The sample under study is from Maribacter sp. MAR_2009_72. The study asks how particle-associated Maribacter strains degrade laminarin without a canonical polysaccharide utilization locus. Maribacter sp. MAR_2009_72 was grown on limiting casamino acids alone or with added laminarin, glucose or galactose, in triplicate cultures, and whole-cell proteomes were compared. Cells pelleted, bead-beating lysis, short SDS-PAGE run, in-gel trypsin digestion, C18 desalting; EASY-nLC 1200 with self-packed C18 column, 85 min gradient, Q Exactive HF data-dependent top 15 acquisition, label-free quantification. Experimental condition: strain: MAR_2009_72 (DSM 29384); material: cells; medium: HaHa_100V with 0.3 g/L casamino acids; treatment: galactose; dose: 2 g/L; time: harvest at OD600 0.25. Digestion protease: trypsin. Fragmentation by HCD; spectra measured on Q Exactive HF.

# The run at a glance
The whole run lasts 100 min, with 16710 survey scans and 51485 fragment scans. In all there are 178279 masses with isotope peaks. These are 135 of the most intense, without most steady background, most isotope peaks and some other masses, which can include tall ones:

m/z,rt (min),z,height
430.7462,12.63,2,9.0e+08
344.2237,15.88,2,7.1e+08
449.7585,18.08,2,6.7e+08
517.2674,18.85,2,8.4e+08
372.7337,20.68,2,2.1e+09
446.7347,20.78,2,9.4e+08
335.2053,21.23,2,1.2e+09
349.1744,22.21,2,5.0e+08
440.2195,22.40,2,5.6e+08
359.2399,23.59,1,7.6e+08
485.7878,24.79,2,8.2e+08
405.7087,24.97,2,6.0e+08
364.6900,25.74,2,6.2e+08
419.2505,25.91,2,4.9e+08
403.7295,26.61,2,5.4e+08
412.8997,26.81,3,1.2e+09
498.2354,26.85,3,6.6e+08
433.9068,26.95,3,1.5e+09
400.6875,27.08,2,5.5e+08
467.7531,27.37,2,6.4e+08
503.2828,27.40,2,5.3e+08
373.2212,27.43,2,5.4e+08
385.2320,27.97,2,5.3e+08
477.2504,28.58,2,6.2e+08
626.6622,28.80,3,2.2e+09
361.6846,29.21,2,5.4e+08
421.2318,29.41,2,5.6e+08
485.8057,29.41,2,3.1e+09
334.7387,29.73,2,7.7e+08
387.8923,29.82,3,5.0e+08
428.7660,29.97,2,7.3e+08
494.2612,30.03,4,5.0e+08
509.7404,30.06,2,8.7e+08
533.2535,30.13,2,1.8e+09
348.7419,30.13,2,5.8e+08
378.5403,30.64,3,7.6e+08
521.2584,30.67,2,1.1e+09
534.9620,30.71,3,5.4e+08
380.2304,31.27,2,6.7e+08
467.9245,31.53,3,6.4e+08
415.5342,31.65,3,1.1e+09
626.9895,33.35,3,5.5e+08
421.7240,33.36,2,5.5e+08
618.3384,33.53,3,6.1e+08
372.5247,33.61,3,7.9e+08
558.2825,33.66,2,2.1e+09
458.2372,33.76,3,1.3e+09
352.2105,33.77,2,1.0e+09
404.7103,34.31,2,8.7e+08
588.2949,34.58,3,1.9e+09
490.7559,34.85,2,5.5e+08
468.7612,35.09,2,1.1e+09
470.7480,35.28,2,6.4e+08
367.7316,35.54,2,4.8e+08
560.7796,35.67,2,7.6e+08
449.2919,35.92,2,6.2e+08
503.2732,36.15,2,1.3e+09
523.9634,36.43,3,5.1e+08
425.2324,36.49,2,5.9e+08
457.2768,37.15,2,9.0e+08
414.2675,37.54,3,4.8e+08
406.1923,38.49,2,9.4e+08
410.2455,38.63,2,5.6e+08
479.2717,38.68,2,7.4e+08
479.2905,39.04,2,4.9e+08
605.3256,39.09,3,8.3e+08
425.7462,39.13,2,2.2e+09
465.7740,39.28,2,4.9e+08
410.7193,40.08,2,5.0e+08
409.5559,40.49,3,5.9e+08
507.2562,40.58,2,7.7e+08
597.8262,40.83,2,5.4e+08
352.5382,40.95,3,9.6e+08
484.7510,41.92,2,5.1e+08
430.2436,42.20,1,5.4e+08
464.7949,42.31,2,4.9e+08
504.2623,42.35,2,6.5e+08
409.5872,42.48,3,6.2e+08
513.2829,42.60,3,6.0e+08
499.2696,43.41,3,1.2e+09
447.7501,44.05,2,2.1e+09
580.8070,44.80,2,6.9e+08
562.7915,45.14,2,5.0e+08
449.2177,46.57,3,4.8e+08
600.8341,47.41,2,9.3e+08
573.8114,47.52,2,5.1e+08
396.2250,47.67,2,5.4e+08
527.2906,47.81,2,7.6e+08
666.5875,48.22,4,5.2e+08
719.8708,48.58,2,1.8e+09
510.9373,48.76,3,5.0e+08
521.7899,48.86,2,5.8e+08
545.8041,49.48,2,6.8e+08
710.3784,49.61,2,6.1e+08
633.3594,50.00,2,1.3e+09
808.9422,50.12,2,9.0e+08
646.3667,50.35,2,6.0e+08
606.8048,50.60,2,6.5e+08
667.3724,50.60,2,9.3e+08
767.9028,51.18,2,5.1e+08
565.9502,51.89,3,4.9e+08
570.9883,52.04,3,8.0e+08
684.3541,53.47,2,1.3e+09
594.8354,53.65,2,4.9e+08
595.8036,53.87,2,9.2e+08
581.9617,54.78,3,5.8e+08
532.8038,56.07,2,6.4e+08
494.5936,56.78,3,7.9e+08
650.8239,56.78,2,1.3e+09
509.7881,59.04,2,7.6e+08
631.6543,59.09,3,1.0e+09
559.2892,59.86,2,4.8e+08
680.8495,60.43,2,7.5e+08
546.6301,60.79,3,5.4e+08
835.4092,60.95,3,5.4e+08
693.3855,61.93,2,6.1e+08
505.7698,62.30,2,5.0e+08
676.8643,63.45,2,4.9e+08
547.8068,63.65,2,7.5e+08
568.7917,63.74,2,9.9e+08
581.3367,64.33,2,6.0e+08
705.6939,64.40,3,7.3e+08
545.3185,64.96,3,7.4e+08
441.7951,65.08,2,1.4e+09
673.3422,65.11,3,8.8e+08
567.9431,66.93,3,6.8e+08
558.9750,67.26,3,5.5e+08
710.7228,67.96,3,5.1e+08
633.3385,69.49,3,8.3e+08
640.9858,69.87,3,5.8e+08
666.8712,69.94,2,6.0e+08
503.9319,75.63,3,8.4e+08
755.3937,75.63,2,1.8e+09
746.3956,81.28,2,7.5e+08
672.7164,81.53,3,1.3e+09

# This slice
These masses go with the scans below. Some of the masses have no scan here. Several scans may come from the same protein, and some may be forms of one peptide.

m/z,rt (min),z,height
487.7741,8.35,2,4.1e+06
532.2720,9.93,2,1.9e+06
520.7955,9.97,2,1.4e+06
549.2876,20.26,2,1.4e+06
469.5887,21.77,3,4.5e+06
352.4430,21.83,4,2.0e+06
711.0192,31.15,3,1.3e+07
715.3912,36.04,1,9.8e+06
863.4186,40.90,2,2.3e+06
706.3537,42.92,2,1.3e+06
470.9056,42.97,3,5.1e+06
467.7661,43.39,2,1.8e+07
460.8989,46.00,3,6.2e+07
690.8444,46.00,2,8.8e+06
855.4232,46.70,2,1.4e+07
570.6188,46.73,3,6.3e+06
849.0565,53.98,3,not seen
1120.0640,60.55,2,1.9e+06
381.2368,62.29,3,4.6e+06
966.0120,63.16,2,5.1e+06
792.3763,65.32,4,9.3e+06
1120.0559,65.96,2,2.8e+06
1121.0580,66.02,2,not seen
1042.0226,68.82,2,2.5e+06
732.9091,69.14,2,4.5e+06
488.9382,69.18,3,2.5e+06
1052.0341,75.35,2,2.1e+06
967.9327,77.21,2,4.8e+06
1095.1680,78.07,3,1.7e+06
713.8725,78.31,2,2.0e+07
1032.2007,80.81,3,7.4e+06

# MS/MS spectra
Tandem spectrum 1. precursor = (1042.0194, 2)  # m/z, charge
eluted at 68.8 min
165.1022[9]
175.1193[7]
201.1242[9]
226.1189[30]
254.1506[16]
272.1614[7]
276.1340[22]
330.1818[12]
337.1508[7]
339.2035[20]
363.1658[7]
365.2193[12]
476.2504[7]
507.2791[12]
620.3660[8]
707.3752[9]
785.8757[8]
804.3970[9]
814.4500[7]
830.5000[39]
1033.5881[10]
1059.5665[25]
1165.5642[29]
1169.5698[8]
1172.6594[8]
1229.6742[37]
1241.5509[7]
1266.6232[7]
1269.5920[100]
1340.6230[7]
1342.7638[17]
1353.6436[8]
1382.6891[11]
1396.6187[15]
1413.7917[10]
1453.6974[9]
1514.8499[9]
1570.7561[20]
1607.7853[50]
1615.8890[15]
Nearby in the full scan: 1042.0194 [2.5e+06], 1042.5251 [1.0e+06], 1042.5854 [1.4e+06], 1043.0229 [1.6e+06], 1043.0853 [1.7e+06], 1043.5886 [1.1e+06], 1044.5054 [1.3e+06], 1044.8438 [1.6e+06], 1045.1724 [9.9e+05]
Peak assignments:
m/z 201.1242: b2
m/z 330.1818: b3-18
m/z 339.2035: internal PQI
m/z 363.1658: internal SFQ
m/z 476.2504: b4
m/z 804.3970: y13^2
m/z 814.4500: b7
m/z 1269.5920: y10
m/z 1382.6891: y11
m/z 1607.7853: y13
Peptide: LSFQPQIPEQWNAYSFK
Probability correct: 90%
Close rivals: none found
Further peaks fit a co-eluting peptide: QGLGITTAIGIGGDPIIGTTTK [z=2] - y5 507.2791, y6 620.3660, y8 830.5000, y11 1059.5665, y12 1172.6594, y13 1229.6742, y14 1342.7638, y15 1413.7917, y16 1514.8499, y17 1615.8890

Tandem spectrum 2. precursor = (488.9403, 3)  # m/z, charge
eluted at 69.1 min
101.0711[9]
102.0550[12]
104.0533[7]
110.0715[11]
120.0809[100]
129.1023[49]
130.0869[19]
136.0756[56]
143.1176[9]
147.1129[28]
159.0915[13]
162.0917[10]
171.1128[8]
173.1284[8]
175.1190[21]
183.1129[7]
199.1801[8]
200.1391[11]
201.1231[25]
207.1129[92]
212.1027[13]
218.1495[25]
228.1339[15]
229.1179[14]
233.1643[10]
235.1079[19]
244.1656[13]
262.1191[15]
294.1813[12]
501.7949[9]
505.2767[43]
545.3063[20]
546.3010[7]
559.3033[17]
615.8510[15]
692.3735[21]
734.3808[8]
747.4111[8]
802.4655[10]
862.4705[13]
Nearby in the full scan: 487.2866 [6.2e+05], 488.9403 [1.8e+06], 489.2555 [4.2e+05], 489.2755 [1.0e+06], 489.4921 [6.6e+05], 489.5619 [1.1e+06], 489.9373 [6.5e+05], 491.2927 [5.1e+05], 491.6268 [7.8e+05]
Peak assignments:
m/z 102.0550: immonium E
m/z 120.0809: immonium F
m/z 129.1023: y1-18
m/z 130.0869: y1-17
m/z 136.0756: immonium Y
m/z 147.1129: y1
m/z 200.1391: a2
m/z 228.1339: b2
m/z 294.1813: y2
m/z 505.2767: y4
Peptide: LNITYELLPNFK
Probability correct: 90%
Close rivals: none found

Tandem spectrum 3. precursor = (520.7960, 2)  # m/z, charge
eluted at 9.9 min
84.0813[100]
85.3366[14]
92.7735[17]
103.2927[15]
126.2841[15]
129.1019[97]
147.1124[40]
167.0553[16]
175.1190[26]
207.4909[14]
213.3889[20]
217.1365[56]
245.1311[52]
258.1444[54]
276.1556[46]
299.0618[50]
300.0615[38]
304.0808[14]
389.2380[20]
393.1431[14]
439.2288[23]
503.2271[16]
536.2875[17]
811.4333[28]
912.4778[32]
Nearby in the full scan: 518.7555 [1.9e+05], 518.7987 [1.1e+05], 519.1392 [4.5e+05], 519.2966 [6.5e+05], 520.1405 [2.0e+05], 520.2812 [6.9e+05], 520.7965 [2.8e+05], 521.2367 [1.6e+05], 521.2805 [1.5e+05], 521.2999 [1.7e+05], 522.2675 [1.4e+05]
Peak assignments: nothing assigned
Peptide: no peptide assigned

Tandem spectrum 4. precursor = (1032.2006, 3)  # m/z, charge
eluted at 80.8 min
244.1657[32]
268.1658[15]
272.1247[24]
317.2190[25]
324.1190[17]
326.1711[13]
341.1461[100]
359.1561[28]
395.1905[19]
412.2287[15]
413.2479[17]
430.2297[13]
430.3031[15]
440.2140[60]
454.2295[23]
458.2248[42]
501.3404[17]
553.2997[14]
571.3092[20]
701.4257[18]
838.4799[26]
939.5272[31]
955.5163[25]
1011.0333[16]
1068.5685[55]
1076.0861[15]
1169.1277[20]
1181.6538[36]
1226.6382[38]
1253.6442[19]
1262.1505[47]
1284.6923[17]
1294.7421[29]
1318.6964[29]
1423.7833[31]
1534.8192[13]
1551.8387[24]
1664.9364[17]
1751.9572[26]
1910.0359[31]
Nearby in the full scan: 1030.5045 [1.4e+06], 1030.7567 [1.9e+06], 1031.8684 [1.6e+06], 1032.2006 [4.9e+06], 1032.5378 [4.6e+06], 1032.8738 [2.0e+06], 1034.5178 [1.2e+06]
Peak assignments:
m/z 272.1247: b3
m/z 317.2190: y3
m/z 341.1461: b4-18
m/z 359.1561: b4
m/z 430.2297: a5
m/z 430.3031: y4
m/z 440.2140: b5-18
m/z 458.2248: b5
m/z 501.3404: y5
m/z 553.2997: b6-18
m/z 571.3092: b6
m/z 701.4257: y7
m/z 838.4799: y8
m/z 939.5272: y9
m/z 955.5163: y18^2
m/z 1011.0333: y19-17^2
m/z 1068.5685: y10
m/z 1076.0861: y20^2
m/z 1169.1277: y22^2
m/z 1181.6538: y11
m/z 1226.6382: y23^2
m/z 1253.6442: y24-17^2
m/z 1262.1505: y24^2
m/z 1294.7421: y12
m/z 1318.6964: y25^2
m/z 1423.7833: y13
m/z 1534.8192: y14-17
m/z 1551.8387: y14
m/z 1664.9364: y15
m/z 1751.9572: y16
m/z 1910.0359: y18
Peptide: GDVSVIAN[+0.9840]GELQGTSLQELIETHAEALLGK picked at isotope +1
Probability correct: 90%
Close rivals: none found

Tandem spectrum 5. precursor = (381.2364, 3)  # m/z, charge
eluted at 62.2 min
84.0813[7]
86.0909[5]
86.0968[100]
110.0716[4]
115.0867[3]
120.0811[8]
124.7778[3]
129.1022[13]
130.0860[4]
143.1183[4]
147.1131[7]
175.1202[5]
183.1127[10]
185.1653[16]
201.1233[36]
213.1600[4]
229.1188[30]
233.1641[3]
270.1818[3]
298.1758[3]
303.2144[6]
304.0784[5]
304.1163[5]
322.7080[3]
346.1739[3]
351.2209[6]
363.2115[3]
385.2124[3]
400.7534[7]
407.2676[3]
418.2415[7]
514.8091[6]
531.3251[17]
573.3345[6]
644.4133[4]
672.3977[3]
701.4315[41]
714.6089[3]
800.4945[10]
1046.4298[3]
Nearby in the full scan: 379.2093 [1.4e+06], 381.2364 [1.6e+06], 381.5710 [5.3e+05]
Peak assignments:
m/z 84.0813: immonium K-17
m/z 86.0968: immonium L/I
m/z 129.1022: y1-18
m/z 130.0860: y1-17
m/z 147.1131: y1
m/z 185.1653: internal LV-28
m/z 201.1233: a2
m/z 213.1600: internal LV
m/z 229.1188: b2
m/z 270.1818: internal LVG
m/z 303.2144: y2
m/z 322.7080: y5^2
m/z 351.2209: y6^2
m/z 400.7534: y7^2
m/z 418.2415: y3
m/z 514.8091: y9^2
m/z 531.3251: y4
m/z 644.4133: y5
m/z 701.4315: y6
m/z 800.4945: y7
Peptide: LDLVGLLDRK
Probability correct: 99%
Close rivals: none found

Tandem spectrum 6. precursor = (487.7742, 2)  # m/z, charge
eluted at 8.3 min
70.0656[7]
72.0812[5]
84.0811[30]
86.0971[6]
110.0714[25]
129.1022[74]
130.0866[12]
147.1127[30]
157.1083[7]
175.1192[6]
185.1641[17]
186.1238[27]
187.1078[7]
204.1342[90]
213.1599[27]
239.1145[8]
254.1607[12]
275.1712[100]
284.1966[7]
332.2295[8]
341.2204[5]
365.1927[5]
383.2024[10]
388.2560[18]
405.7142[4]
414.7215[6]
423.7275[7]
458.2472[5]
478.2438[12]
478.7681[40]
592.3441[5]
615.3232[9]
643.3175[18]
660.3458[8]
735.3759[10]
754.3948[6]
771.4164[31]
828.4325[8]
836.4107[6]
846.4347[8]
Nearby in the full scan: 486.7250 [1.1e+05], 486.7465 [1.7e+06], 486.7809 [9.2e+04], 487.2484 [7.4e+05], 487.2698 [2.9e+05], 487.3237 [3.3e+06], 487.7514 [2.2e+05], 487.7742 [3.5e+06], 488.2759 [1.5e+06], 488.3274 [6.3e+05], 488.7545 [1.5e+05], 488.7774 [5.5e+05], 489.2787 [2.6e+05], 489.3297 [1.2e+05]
Peak assignments:
m/z 70.0656: immonium P
m/z 84.0811: immonium K-17
m/z 129.1022: y1-18
m/z 130.0866: y1-17
m/z 147.1127: y1
m/z 186.1238: y2-18
m/z 187.1078: y2-17
m/z 204.1342: y2
m/z 254.1607: b2
m/z 332.2295: y3
m/z 365.1927: b3-18
m/z 383.2024: b3
m/z 405.7142: b7-18^2
m/z 414.7215: b7^2
m/z 478.7681: p-18^2
m/z 592.3441: y5
m/z 615.3232: a5
m/z 643.3175: b5
m/z 754.3948: b6-17
m/z 771.4164: b6
m/z 828.4325: b7
Peptide: RPEPYKGK
Probability correct: 99%
Close rivals: none found

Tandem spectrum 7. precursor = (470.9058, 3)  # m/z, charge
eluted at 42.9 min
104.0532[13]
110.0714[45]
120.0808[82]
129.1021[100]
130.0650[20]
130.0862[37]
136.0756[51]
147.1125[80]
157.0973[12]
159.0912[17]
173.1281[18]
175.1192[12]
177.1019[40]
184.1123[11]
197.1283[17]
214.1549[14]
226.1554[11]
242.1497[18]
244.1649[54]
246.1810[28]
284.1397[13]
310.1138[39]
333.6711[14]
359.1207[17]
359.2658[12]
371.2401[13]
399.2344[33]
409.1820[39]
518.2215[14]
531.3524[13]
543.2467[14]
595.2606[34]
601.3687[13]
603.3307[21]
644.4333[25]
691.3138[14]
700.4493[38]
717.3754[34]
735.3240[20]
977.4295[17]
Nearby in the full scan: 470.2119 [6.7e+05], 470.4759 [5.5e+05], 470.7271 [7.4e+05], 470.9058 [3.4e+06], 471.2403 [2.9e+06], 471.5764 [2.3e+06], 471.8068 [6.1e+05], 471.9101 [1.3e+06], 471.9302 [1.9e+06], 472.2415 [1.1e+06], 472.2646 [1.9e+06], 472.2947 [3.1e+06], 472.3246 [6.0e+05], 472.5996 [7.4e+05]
Peak assignments:
m/z 110.0714: immonium H
m/z 129.1021: y1-18
m/z 130.0862: y1-17
m/z 147.1125: y1
m/z 159.0912: immonium W
m/z 246.1810: y2
m/z 310.1138: b3
m/z 359.1207: internal NDE
m/z 359.2658: y3
m/z 409.1820: b4
m/z 595.2606: b5
m/z 603.3307: y5
m/z 717.3754: y6
Peptide: DGHVWVNDEIVK
Probability correct: 99%
Close rivals: none found

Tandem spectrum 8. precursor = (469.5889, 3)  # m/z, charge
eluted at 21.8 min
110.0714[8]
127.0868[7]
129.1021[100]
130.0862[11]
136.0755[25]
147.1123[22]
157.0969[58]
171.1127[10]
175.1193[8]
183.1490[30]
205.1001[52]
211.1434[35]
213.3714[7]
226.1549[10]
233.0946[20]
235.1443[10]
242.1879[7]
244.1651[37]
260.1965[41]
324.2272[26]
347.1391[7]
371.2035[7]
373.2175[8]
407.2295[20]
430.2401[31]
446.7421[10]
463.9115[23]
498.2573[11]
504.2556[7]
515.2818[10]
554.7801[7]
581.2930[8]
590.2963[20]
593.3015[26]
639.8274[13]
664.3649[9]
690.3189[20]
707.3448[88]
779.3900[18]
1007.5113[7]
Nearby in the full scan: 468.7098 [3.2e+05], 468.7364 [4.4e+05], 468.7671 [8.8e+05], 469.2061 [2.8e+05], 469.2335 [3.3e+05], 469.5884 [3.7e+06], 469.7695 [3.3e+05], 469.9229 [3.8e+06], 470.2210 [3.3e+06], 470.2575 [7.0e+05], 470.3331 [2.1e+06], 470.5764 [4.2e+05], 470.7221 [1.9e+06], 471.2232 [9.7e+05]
Peak assignments:
m/z 129.1021: y1-18
m/z 130.0862: y1-17
m/z 136.0755: immonium Y
m/z 147.1123: y1
m/z 211.1434: b2-17
m/z 226.1549: y2-18
m/z 244.1651: y2
m/z 407.2295: y3
m/z 446.7421: y7^2
m/z 463.9115: p-17^3
m/z 498.2573: b5-17
m/z 504.2556: y8^2
m/z 515.2818: b5
m/z 554.7801: y9^2
m/z 581.2930: y10-18^2
m/z 590.2963: y10^2
m/z 639.8274: y11^2
m/z 664.3649: y5
m/z 779.3900: y6
m/z 1007.5113: y8
Peptide: KVATDIDKEYPK
Probability correct: 99%
Close rivals: none found

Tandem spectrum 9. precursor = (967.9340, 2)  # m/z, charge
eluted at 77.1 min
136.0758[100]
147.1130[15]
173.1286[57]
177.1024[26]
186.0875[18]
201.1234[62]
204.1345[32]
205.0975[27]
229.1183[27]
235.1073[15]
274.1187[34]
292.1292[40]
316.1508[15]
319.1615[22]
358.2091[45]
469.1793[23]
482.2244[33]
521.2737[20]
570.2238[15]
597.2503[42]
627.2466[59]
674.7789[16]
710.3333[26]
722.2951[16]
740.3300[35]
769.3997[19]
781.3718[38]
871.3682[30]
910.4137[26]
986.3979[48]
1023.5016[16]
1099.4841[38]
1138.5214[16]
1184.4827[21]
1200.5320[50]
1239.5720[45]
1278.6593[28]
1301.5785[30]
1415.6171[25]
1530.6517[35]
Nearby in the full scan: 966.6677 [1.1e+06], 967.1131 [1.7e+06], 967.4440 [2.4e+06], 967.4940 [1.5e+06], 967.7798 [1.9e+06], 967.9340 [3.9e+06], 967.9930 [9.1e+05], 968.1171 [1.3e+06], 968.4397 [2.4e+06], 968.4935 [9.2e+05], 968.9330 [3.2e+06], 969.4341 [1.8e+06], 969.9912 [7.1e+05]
Peak assignments: nothing assigned
Peptide: unassigned

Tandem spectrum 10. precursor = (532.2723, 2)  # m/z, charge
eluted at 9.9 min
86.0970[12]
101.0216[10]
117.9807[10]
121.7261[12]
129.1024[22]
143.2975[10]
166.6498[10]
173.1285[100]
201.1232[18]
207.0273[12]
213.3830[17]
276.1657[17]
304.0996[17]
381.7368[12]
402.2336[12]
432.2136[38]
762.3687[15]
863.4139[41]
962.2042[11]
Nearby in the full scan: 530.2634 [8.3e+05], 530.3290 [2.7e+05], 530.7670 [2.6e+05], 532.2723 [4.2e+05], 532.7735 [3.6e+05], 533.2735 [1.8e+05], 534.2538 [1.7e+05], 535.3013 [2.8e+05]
Peak assignments:
m/z 86.0970: immonium L/I
m/z 173.1285: a2
m/z 201.1232: b2
m/z 276.1657: y2
m/z 432.2136: y7^2
m/z 762.3687: y6
m/z 863.4139: y7
Peptide: SITDKNETR
Probability correct: 70%
Close rivals: none found

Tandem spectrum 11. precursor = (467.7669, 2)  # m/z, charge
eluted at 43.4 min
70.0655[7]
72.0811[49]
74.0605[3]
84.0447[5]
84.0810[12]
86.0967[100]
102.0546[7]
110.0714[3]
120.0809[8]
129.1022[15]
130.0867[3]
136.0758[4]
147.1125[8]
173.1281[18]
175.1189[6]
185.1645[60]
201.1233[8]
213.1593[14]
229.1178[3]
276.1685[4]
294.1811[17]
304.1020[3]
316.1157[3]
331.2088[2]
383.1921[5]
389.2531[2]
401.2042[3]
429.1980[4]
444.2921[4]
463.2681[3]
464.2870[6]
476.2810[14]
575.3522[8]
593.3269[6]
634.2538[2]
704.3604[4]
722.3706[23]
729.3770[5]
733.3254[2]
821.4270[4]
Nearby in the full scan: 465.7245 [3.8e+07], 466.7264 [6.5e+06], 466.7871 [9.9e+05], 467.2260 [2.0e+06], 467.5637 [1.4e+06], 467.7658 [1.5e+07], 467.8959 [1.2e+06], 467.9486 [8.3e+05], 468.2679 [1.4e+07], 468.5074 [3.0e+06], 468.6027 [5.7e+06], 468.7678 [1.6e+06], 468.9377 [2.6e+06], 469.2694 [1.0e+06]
Peak assignments:
m/z 72.0811: immonium V
m/z 84.0447: immonium E-18
m/z 84.0810: immonium K-17
m/z 86.0967: immonium L/I
m/z 102.0546: immonium E
m/z 120.0809: immonium F
m/z 129.1022: y1-18
m/z 130.0867: y1-17
m/z 147.1125: y1
m/z 185.1645: a2
m/z 201.1233: internal VE-28
m/z 213.1593: b2
m/z 229.1178: internal VE
m/z 276.1685: y2-18
m/z 294.1811: y2
m/z 316.1157: internal EEG
m/z 389.2531: y3-18
m/z 429.1980: internal EEGI
m/z 464.2870: y4
m/z 593.3269: y5
m/z 704.3604: y6-18
m/z 722.3706: y6
Peptide: LVEEGIFK
Probability correct: 99%
Close rivals: none found

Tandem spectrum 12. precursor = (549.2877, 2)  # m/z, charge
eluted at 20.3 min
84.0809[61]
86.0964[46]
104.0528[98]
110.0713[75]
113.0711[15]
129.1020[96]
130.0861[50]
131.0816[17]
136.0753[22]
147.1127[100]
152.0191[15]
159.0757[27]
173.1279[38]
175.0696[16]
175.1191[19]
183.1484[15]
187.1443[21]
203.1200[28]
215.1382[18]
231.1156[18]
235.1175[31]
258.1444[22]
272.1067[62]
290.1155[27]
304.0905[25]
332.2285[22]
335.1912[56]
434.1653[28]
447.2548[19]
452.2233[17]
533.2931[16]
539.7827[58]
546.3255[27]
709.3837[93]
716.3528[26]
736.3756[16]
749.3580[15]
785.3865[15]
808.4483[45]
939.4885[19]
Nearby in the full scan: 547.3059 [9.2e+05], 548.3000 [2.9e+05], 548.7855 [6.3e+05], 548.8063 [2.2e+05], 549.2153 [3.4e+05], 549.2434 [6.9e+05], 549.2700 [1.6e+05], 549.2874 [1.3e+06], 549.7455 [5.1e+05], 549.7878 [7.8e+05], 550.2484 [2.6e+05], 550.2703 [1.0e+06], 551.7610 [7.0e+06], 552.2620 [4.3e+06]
Peak assignments:
m/z 84.0809: immonium K-17
m/z 104.0528: immonium M
m/z 129.1020: y1-18
m/z 130.0861: y1-17
m/z 131.0816: a2
m/z 136.0753: immonium Y
m/z 147.1127: y1
m/z 159.0757: b2
m/z 203.1200: internal MV-28
m/z 231.1156: internal MV
m/z 272.1067: b3-18
m/z 290.1155: b3
m/z 332.2285: y3
m/z 447.2548: y4
m/z 546.3255: y5
m/z 709.3837: y6
m/z 808.4483: y7
m/z 939.4885: y8
Peptide: GTMVYVDGKK
Probability correct: 99%
Close rivals: none found

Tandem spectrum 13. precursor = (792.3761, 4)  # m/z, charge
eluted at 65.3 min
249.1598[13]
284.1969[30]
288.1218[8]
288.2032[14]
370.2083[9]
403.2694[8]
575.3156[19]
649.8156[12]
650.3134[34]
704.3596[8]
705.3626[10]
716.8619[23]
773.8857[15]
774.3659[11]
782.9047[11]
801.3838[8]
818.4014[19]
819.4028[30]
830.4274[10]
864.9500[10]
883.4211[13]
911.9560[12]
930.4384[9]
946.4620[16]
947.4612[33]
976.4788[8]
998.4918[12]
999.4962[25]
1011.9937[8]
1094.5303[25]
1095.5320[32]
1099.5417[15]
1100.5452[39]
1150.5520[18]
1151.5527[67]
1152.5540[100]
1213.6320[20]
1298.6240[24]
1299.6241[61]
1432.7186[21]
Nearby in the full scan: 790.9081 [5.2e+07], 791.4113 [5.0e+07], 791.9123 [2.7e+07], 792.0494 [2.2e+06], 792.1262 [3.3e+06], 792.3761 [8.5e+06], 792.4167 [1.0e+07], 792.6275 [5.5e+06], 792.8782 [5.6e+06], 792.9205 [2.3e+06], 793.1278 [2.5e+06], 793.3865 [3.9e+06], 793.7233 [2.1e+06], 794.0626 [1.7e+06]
Peak assignments:
m/z 249.1598: a2
m/z 716.8619: y12^2
m/z 773.8857: y13^2
m/z 818.4014: y21^3
m/z 830.4274: y14^2
m/z 883.4211: b8
m/z 911.9560: y15^2
m/z 976.4788: y16^2
m/z 1011.9937: y17^2
m/z 1299.6241: y22-18^2
m/z 1432.7186: y12
Peptide: LYGTDYVAMEAEYLNPETTDDKKEELK picked at isotope +1
Probability correct: 90%
Close rivals: none found

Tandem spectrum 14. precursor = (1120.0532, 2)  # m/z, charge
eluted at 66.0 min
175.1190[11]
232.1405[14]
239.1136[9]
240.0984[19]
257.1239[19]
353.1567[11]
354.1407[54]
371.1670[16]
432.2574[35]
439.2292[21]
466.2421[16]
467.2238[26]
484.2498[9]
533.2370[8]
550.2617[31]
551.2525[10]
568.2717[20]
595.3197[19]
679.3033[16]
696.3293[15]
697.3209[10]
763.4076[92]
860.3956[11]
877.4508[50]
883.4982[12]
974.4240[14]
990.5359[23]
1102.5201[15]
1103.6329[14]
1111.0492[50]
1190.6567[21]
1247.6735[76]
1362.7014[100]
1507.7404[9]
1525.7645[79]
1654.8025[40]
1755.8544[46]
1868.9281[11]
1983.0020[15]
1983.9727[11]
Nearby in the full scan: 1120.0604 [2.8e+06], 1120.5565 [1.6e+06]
Peak assignments:
m/z 175.1190: y1
m/z 232.1405: y2
m/z 239.1136: b2-18
m/z 240.0984: b2-17
m/z 257.1239: b2
m/z 353.1567: b3-18
m/z 354.1407: b3-17
m/z 371.1670: b3
m/z 432.2574: y4
m/z 466.2421: b4-18
m/z 467.2238: b4-17
m/z 484.2498: b4
m/z 568.2717: b5-17
m/z 595.3197: y5
m/z 696.3293: b6-18
m/z 697.3209: b6-17
m/z 763.4076: y7
m/z 877.4508: y8
m/z 974.4240: b8-18
m/z 990.5359: y9
m/z 1103.6329: y10
m/z 1111.0492: p-18^2
m/z 1190.6567: y11
m/z 1247.6735: y12
m/z 1362.7014: y13
m/z 1507.7404: y14-18
m/z 1525.7645: y14
m/z 1654.8025: y15
m/z 1755.8544: y16
m/z 1868.9281: y17
m/z 1983.0020: y18
Peptide: QQNLTEYN[+0.9840]GSLLNPAYSLGR
Probability correct: 99%
Close rivals: none found

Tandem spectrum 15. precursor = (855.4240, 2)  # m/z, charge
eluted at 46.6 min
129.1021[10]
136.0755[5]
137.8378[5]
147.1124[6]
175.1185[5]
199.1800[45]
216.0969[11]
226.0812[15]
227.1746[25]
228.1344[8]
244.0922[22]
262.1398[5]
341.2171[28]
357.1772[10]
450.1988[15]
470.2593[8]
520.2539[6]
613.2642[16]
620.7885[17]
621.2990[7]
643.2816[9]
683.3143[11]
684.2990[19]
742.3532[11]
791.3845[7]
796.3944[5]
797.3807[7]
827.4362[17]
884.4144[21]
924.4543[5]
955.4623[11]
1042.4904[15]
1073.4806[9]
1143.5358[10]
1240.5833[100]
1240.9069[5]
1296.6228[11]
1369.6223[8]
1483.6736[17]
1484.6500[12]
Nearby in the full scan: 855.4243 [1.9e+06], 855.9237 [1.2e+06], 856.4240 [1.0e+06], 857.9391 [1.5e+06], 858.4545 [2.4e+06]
Peak assignments:
m/z 129.1021: y1-18
m/z 136.0755: immonium Y
m/z 147.1124: y1
m/z 199.1800: a2
m/z 216.0969: internal NE-28
m/z 226.0812: internal NE-18
m/z 227.1746: b2
m/z 228.1344: internal IN
m/z 244.0922: internal NE
m/z 262.1398: y2
m/z 341.2171: b3
m/z 357.1772: internal INE
m/z 450.1988: y4
m/z 470.2593: b4
m/z 613.2642: y5
m/z 620.7885: y12^2
m/z 684.2990: y6
m/z 797.3807: y7
m/z 884.4144: y8
m/z 955.4623: y9
m/z 1042.4904: y10
m/z 1143.5358: y11
m/z 1240.5833: y12
m/z 1369.6223: y13
m/z 1483.6736: y14
Peptide: IINEPTSASLAYGMDK
Probability correct: 99%
Close rivals: none found

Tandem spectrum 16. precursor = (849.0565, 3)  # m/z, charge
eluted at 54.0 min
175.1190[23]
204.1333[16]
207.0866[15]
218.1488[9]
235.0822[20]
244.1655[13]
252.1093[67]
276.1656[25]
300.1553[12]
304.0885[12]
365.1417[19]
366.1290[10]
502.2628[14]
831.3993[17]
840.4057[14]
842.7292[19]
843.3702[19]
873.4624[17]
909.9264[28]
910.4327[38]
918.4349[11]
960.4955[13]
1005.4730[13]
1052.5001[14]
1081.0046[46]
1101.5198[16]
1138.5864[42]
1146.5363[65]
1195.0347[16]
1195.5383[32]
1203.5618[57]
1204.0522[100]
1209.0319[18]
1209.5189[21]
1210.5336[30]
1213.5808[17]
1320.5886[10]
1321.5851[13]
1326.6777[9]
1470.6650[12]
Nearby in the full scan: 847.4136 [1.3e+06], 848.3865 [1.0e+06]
Peak assignments:
m/z 175.1190: y1
m/z 235.0822: b2-17
m/z 252.1093: b2
m/z 276.1656: y2
m/z 365.1417: b3-18
m/z 366.1290: b3-17
m/z 502.2628: y4
m/z 909.9264: y14^2
m/z 910.4327: y14^2+i
m/z 1005.4730: y8
m/z 1052.5001: y17^2
m/z 1081.0046: y18^2
m/z 1146.5363: y19^2
m/z 1195.0347: y20-17^2
m/z 1195.5383: y20-17^2+i
m/z 1203.5618: y20^2
m/z 1320.5886: y10
m/z 1321.5851: y10+i
Peptide: HNMGGIDLNRDWENFNQPETR picked at isotope +2
Probability correct: 99%
Close rivals: none found
Source protein: Peptidase M14 domain-containing protein (CJ263_19870, A0A223VBC2, Maribacter cobaltidurans)

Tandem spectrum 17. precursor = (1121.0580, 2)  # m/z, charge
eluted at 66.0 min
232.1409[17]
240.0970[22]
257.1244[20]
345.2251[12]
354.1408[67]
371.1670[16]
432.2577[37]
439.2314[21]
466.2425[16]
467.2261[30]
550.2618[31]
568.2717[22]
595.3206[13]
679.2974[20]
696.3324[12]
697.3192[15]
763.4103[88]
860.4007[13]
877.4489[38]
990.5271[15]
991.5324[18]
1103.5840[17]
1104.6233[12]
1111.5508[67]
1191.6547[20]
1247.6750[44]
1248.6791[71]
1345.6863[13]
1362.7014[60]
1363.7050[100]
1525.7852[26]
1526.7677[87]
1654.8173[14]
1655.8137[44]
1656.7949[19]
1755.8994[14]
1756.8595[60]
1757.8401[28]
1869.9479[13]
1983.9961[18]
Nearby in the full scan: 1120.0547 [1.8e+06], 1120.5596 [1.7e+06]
Peak assignments:
m/z 232.1409: y2
m/z 240.0970: b2-17
m/z 257.1244: b2
m/z 345.2251: y3
m/z 354.1408: b3-17
m/z 371.1670: b3
m/z 432.2577: y4
m/z 466.2425: b4-18
m/z 467.2261: b4-17
m/z 568.2717: b5-17
m/z 595.3206: y5
m/z 696.3324: b6-18
m/z 697.3192: b6-17
m/z 763.4103: y7
m/z 877.4489: y8
m/z 1111.5508: p-17^2
m/z 1247.6750: y12
m/z 1248.6791: y12+i
m/z 1345.6863: y13-17
m/z 1362.7014: y13
m/z 1363.7050: y13+i
m/z 1654.8173: y15
m/z 1655.8137: y15+i
Peptide: QQNLTEYN[+0.9840]GSLLNPAYSLGR picked at isotope +2
Probability correct: 90%
Close rivals: none found

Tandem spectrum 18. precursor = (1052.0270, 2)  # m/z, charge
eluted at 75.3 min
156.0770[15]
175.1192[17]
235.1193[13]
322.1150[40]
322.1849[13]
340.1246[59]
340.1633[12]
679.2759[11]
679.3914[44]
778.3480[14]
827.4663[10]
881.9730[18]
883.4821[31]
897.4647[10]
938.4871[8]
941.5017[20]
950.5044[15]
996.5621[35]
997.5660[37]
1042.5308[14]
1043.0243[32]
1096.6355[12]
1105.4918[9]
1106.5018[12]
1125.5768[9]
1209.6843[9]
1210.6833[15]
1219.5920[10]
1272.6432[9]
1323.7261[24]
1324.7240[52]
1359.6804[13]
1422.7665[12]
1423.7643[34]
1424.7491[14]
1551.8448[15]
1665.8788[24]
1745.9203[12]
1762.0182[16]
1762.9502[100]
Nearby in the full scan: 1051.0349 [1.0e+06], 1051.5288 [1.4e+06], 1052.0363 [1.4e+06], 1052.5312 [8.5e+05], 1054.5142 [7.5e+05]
Peak assignments: nothing assigned
Peptide: unassigned

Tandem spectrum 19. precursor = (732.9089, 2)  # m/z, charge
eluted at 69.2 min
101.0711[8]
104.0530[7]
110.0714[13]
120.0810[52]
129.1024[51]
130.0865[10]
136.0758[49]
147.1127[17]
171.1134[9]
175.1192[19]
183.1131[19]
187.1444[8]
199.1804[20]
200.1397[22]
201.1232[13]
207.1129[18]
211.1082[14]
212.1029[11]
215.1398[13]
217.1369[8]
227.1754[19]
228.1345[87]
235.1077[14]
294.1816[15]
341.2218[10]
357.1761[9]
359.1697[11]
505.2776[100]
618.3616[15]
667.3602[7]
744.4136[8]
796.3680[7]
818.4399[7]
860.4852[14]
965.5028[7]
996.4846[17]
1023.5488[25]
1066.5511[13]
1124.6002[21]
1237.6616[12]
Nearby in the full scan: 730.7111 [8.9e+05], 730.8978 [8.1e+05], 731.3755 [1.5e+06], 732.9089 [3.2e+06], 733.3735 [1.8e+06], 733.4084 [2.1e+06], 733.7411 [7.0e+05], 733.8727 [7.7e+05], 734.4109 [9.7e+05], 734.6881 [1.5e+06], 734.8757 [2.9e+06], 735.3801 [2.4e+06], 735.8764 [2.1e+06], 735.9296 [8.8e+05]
The same neutral mass as scan 2, at another charge and at about the same time. Shared peaks include scan 2's b2, y1, y2 and y4.
Peak assignments:
m/z 120.0810: immonium F
m/z 129.1024: y1-18
m/z 130.0865: y1-17
m/z 136.0758: immonium Y
m/z 147.1127: y1
m/z 187.1444: internal IT-28
m/z 199.1804: internal LL-28
m/z 200.1397: a2
m/z 211.1082: b2-17
m/z 212.1029: internal PN
m/z 215.1398: internal IT
m/z 227.1754: internal LL
m/z 228.1345: b2
m/z 294.1816: y2
m/z 341.2218: b3
m/z 359.1697: internal PNF
m/z 505.2776: y4
m/z 618.3616: y5
m/z 667.3602: y11-18^2
m/z 860.4852: y7
m/z 1023.5488: y8
m/z 1124.6002: y9
Peptide: LNITYELLPNFK
Probability correct: 99%
Close rivals: none found

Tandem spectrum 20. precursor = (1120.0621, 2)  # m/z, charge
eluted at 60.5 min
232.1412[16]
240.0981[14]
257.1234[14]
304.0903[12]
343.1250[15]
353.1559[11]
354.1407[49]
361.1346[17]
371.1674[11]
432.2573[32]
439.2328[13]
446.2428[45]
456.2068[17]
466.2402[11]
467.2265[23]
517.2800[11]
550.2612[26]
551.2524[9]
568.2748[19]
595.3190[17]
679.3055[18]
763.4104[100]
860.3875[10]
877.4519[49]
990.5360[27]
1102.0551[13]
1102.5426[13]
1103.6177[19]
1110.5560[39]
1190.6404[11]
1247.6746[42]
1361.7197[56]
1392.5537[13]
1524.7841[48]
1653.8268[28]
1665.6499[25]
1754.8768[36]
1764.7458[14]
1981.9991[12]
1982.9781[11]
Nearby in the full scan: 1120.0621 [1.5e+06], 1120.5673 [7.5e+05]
Peak assignments:
m/z 232.1412: y2
m/z 240.0981: b2-17
m/z 257.1234: b2
m/z 353.1559: b3-18
m/z 354.1407: b3-17
m/z 371.1674: b3
m/z 432.2573: y4
m/z 466.2402: b4-18
m/z 467.2265: b4-17
m/z 568.2748: b5-17
m/z 595.3190: y5
m/z 763.4104: y7
m/z 860.3875: b7-17
m/z 877.4519: y8
m/z 990.5360: y9
m/z 1103.6177: y10
m/z 1110.5560: p-18^2
m/z 1247.6746: y12
m/z 1361.7197: y13
m/z 1524.7841: y14
m/z 1653.8268: y15
m/z 1754.8768: y16
m/z 1981.9991: y18
Peptide: QQNLTEYNGSLLNPAYSLGR picked at isotope +1
Probability correct: 99%
Close rivals: none found

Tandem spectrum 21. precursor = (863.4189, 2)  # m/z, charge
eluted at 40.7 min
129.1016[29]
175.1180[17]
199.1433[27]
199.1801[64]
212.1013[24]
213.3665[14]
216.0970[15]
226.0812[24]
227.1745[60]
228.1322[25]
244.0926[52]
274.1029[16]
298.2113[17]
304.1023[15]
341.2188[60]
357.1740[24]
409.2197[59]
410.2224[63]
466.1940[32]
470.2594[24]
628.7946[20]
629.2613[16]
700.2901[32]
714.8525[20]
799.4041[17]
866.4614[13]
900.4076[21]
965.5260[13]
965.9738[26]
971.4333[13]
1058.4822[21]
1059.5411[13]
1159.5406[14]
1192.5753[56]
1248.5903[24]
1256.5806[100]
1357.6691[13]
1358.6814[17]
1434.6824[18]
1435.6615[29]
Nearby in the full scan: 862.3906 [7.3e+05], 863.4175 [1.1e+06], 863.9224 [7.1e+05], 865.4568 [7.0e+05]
Compared with scan 15, the neutral mass is about 15.99 Da heavier. The peaks in common include scan 15's b2, b3 and b4. Shifted by that mass: scan 15's y4 to 466.1940, y5 to 629.2613, y6 to 700.2901, y8 to 900.4076, y9 to 971.4333.
Peak assignments:
m/z 129.1016: y1-18
m/z 199.1801: a2
m/z 216.0970: internal NE-28
m/z 226.0812: internal NE-18
m/z 227.1745: b2
m/z 228.1322: internal IN
m/z 244.0926: internal NE
m/z 341.2188: b3
m/z 357.1740: internal INE
m/z 466.1940: y4
m/z 470.2594: b4
m/z 628.7946: y12^2
m/z 629.2613: y5
m/z 700.2901: y6
m/z 900.4076: y8
m/z 971.4333: y9
m/z 1058.4822: y10
m/z 1159.5406: y11
m/z 1192.5753: y12-64
m/z 1256.5806: y12
m/z 1435.6615: y14-64
Peptide: IINEPTSASLAYGM[+15.9949]DK
Probability correct: 99%
Close rivals: none found

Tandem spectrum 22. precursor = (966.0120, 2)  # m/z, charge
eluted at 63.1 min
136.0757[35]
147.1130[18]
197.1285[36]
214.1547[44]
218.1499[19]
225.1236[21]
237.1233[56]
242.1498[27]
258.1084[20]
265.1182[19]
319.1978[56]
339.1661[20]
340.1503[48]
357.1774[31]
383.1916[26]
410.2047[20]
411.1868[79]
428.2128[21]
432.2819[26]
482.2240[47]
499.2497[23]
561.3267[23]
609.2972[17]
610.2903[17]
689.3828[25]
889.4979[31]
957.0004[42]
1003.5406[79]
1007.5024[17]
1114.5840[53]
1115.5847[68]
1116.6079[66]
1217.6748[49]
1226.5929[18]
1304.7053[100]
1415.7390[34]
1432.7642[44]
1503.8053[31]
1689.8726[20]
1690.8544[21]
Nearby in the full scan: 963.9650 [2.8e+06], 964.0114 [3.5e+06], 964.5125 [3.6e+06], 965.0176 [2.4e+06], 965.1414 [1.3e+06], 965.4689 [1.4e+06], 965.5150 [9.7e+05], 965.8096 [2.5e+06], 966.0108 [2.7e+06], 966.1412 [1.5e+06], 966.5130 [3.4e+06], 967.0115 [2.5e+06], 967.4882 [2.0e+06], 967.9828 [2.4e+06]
Peak assignments:
m/z 147.1130: y1
m/z 214.1547: a2
m/z 218.1499: y2
m/z 225.1236: b2-17
m/z 242.1498: b2
m/z 258.1084: internal QE
m/z 319.1978: y3
m/z 339.1661: b3-18
m/z 340.1503: b3-17
m/z 357.1774: b3
m/z 410.2047: b4-18
m/z 411.1868: b4-17
m/z 428.2128: b4
m/z 432.2819: y4
m/z 482.2240: b5-17
m/z 499.2497: b5
m/z 561.3267: y5
m/z 609.2972: b6-18
m/z 689.3828: y6
m/z 889.4979: y8
m/z 957.0004: p-18^2
m/z 1003.5406: y9
m/z 1217.6748: y11
m/z 1304.7053: y12
m/z 1415.7390: y13-17
m/z 1432.7642: y13
m/z 1503.8053: y14
m/z 1689.8726: y16
Peptide: QLDAAQSTINSLQEITAK
Probability correct: 99%
Close rivals: none found

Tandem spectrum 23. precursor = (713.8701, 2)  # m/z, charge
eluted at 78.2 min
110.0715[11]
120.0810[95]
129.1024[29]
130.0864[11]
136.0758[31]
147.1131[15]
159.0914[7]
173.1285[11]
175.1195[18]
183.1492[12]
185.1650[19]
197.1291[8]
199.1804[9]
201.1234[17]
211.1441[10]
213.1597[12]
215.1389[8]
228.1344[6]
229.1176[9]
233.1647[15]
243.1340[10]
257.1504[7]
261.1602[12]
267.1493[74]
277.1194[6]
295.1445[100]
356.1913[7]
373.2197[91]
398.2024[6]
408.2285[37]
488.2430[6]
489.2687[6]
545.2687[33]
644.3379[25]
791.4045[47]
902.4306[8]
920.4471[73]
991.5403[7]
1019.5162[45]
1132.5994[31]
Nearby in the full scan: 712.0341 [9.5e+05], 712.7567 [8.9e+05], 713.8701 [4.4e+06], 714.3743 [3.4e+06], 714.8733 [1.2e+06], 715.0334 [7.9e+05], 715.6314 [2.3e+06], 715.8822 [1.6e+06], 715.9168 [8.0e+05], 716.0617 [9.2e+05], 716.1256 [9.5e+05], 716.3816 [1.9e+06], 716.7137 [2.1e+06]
Peak assignments:
m/z 120.0810: immonium F
m/z 175.1195: y1
m/z 185.1650: internal LV-28
m/z 201.1234: internal VE-28
m/z 213.1597: internal LV
m/z 229.1176: internal VE
m/z 233.1647: internal FL-28
m/z 261.1602: internal FL
m/z 267.1493: a2
m/z 277.1194: internal EF
m/z 295.1445: b2
m/z 356.1913: y3-17
m/z 373.2197: y3
m/z 408.2285: b3
m/z 488.2430: y4
m/z 489.2687: internal FLVE
m/z 545.2687: y5
m/z 644.3379: y6
m/z 791.4045: y7
m/z 902.4306: y8-18
m/z 920.4471: y8
m/z 1019.5162: y9
m/z 1132.5994: y10
Peptide: FFLVEFVGDPTR
Probability correct: 99%
Close rivals: none found

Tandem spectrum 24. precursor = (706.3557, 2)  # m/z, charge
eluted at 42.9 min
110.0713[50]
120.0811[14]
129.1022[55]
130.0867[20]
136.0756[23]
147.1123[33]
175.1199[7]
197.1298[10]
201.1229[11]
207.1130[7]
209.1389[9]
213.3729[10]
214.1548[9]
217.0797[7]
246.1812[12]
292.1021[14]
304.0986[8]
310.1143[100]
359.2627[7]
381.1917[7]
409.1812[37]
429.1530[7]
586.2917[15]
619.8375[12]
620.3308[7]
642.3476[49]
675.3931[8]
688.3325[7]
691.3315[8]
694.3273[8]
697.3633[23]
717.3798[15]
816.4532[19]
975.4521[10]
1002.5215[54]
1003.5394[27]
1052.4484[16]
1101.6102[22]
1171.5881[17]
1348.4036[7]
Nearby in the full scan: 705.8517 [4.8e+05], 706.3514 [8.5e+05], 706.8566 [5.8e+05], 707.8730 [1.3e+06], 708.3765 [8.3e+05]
Peak assignments:
m/z 110.0713: immonium H
m/z 129.1022: y1-18
m/z 130.0867: y1-17
m/z 147.1123: y1
m/z 246.1812: y2
m/z 292.1021: b3-18
m/z 310.1143: b3
m/z 359.2627: y3
m/z 409.1812: b4
m/z 619.8375: y10^2
m/z 694.3273: b6
m/z 717.3798: y6
m/z 816.4532: y7
m/z 1002.5215: y8
m/z 1052.4484: b9
m/z 1101.6102: y9
Peptide: DGHVWVNDEIVK picked at isotope +1
Probability correct: 99%
Close rivals: none found

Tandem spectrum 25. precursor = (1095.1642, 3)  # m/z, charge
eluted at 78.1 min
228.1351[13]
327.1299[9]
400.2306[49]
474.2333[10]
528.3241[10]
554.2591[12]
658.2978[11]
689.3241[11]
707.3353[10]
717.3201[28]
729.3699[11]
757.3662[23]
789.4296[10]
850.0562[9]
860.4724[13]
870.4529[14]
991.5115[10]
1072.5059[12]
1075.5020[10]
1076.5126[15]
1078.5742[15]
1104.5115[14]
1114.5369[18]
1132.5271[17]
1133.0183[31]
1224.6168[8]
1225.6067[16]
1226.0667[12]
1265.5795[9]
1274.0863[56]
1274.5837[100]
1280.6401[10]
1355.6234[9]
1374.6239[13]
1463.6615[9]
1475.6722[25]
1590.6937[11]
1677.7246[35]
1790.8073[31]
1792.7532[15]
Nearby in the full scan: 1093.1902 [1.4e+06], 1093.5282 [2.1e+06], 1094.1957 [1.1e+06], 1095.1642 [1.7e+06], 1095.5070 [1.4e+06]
Peak assignments: nothing assigned
Peptide: no peptide assigned

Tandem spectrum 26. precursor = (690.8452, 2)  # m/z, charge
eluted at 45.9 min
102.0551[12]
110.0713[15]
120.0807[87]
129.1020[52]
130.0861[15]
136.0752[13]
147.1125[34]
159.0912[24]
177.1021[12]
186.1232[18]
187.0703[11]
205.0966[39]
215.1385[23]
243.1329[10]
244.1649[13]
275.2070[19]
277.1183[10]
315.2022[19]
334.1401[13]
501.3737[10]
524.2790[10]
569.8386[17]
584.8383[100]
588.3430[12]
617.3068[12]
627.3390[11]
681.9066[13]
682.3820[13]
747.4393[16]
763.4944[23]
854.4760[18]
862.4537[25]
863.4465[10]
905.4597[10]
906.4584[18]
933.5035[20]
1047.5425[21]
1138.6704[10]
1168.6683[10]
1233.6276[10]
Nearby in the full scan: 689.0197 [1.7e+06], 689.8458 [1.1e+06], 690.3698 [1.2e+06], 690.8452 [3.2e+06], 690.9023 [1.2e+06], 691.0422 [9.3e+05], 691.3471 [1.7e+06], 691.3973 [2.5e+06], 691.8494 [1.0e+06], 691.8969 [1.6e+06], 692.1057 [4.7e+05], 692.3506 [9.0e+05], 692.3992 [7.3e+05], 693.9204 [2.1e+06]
Peak assignments:
m/z 102.0551: immonium E
m/z 120.0807: immonium F
m/z 129.1020: y1-18
m/z 130.0861: y1-17
m/z 147.1125: y1
m/z 177.1021: a2
m/z 187.0703: internal GE
m/z 205.0966: b2
m/z 275.2070: y2
m/z 334.1401: b3
m/z 501.3737: y4
m/z 524.2790: y9^2
m/z 617.3068: y11^2
m/z 747.4393: y6
m/z 862.4537: y7
m/z 933.5035: y8
m/z 1047.5425: y9
m/z 1233.6276: y11
Peptide: FGENADMDLLKK
Probability correct: 99%
Close rivals: none found

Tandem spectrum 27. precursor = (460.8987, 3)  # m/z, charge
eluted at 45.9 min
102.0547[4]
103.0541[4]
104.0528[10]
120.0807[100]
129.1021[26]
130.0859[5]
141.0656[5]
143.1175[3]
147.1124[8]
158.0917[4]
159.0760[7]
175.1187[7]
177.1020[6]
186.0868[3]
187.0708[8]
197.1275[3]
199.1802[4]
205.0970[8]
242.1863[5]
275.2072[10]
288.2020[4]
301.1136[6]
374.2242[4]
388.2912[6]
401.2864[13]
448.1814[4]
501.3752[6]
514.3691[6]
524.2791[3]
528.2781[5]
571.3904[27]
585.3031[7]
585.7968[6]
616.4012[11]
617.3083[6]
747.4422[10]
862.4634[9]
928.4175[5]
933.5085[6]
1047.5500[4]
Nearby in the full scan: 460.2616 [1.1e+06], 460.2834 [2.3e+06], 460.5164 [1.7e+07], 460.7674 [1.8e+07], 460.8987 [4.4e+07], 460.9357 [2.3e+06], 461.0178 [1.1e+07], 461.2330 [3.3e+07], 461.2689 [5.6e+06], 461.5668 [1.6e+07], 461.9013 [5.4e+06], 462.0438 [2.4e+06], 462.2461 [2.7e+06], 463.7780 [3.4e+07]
Same neutral mass as scan 26, at another charge and at about the same time. The peaks in common include scan 26's y2, y4, y6, y7, y8, y9, y9^2 and y11^2.
Peak assignments:
m/z 102.0547: immonium E
m/z 104.0528: immonium M
m/z 120.0807: immonium F
m/z 129.1021: y1-18
m/z 130.0859: y1-17
m/z 147.1124: y1
m/z 158.0917: internal NA-28
m/z 159.0760: internal GE-28
m/z 177.1020: a2
m/z 186.0868: internal NA
m/z 187.0708: internal GE
m/z 205.0970: b2
m/z 242.1863: internal LK
m/z 275.2072: y2
m/z 301.1136: internal GEN
m/z 374.2242: y6^2
m/z 388.2912: y3
m/z 448.1814: b4
m/z 501.3752: y4
m/z 524.2791: y9^2
m/z 616.4012: y5
m/z 617.3083: y11^2
m/z 747.4422: y6
m/z 862.4634: y7
m/z 933.5085: y8
m/z 1047.5500: y9
Peptide: FGENADMDLLKK
Probability correct: 99%
Close rivals: none found

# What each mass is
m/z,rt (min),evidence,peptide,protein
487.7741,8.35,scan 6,RPEPYKGK,-
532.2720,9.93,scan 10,SITDKNETR (uncertain),-
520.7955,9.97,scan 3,not assigned,-
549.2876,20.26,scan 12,GTMVYVDGKK,-
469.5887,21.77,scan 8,KVATDIDKEYPK,-
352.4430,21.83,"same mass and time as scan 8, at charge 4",KVATDIDKEYPK,-
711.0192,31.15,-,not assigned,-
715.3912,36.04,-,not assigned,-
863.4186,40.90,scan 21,IINEPTSASLAYGM[+15.9949]DK,-
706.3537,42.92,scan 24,DGHVWVNDEIVK picked at isotope +1,-
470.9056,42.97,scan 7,DGHVWVNDEIVK,-
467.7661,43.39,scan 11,LVEEGIFK,-
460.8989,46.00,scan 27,FGENADMDLLKK,-
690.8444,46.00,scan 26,FGENADMDLLKK,-
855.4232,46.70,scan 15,IINEPTSASLAYGMDK,-
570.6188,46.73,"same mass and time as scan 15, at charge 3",IINEPTSASLAYGMDK,-
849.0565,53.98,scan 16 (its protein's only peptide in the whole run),HNMGGIDLNRDWENFNQPETR picked at isotope +2,Peptidase M14 domain-containing protein (A0A223VBC2) (rests on one peptide)
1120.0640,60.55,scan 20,QQNLTEYNGSLLNPAYSLGR picked at isotope +1,-
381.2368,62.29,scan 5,LDLVGLLDRK,-
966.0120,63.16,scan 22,QLDAAQSTINSLQEITAK,-
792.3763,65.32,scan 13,LYGTDYVAMEAEYLNPETTDDKKEELK picked at isotope +1,-
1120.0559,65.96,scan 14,QQNLTEYN[+0.9840]GSLLNPAYSLGR,-
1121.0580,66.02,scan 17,QQNLTEYN[+0.9840]GSLLNPAYSLGR picked at isotope +2,-
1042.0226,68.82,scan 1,LSFQPQIPEQWNAYSFK,-
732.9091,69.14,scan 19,LNITYELLPNFK,-
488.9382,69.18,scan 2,LNITYELLPNFK,-
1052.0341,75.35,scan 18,not assigned,-
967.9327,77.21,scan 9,not assigned,-
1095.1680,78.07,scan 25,not assigned,-
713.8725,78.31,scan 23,FFLVEFVGDPTR,-
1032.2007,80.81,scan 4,GDVSVIAN[+0.9840]GELQGTSLQELIETHAEALLGK picked at isotope +1,-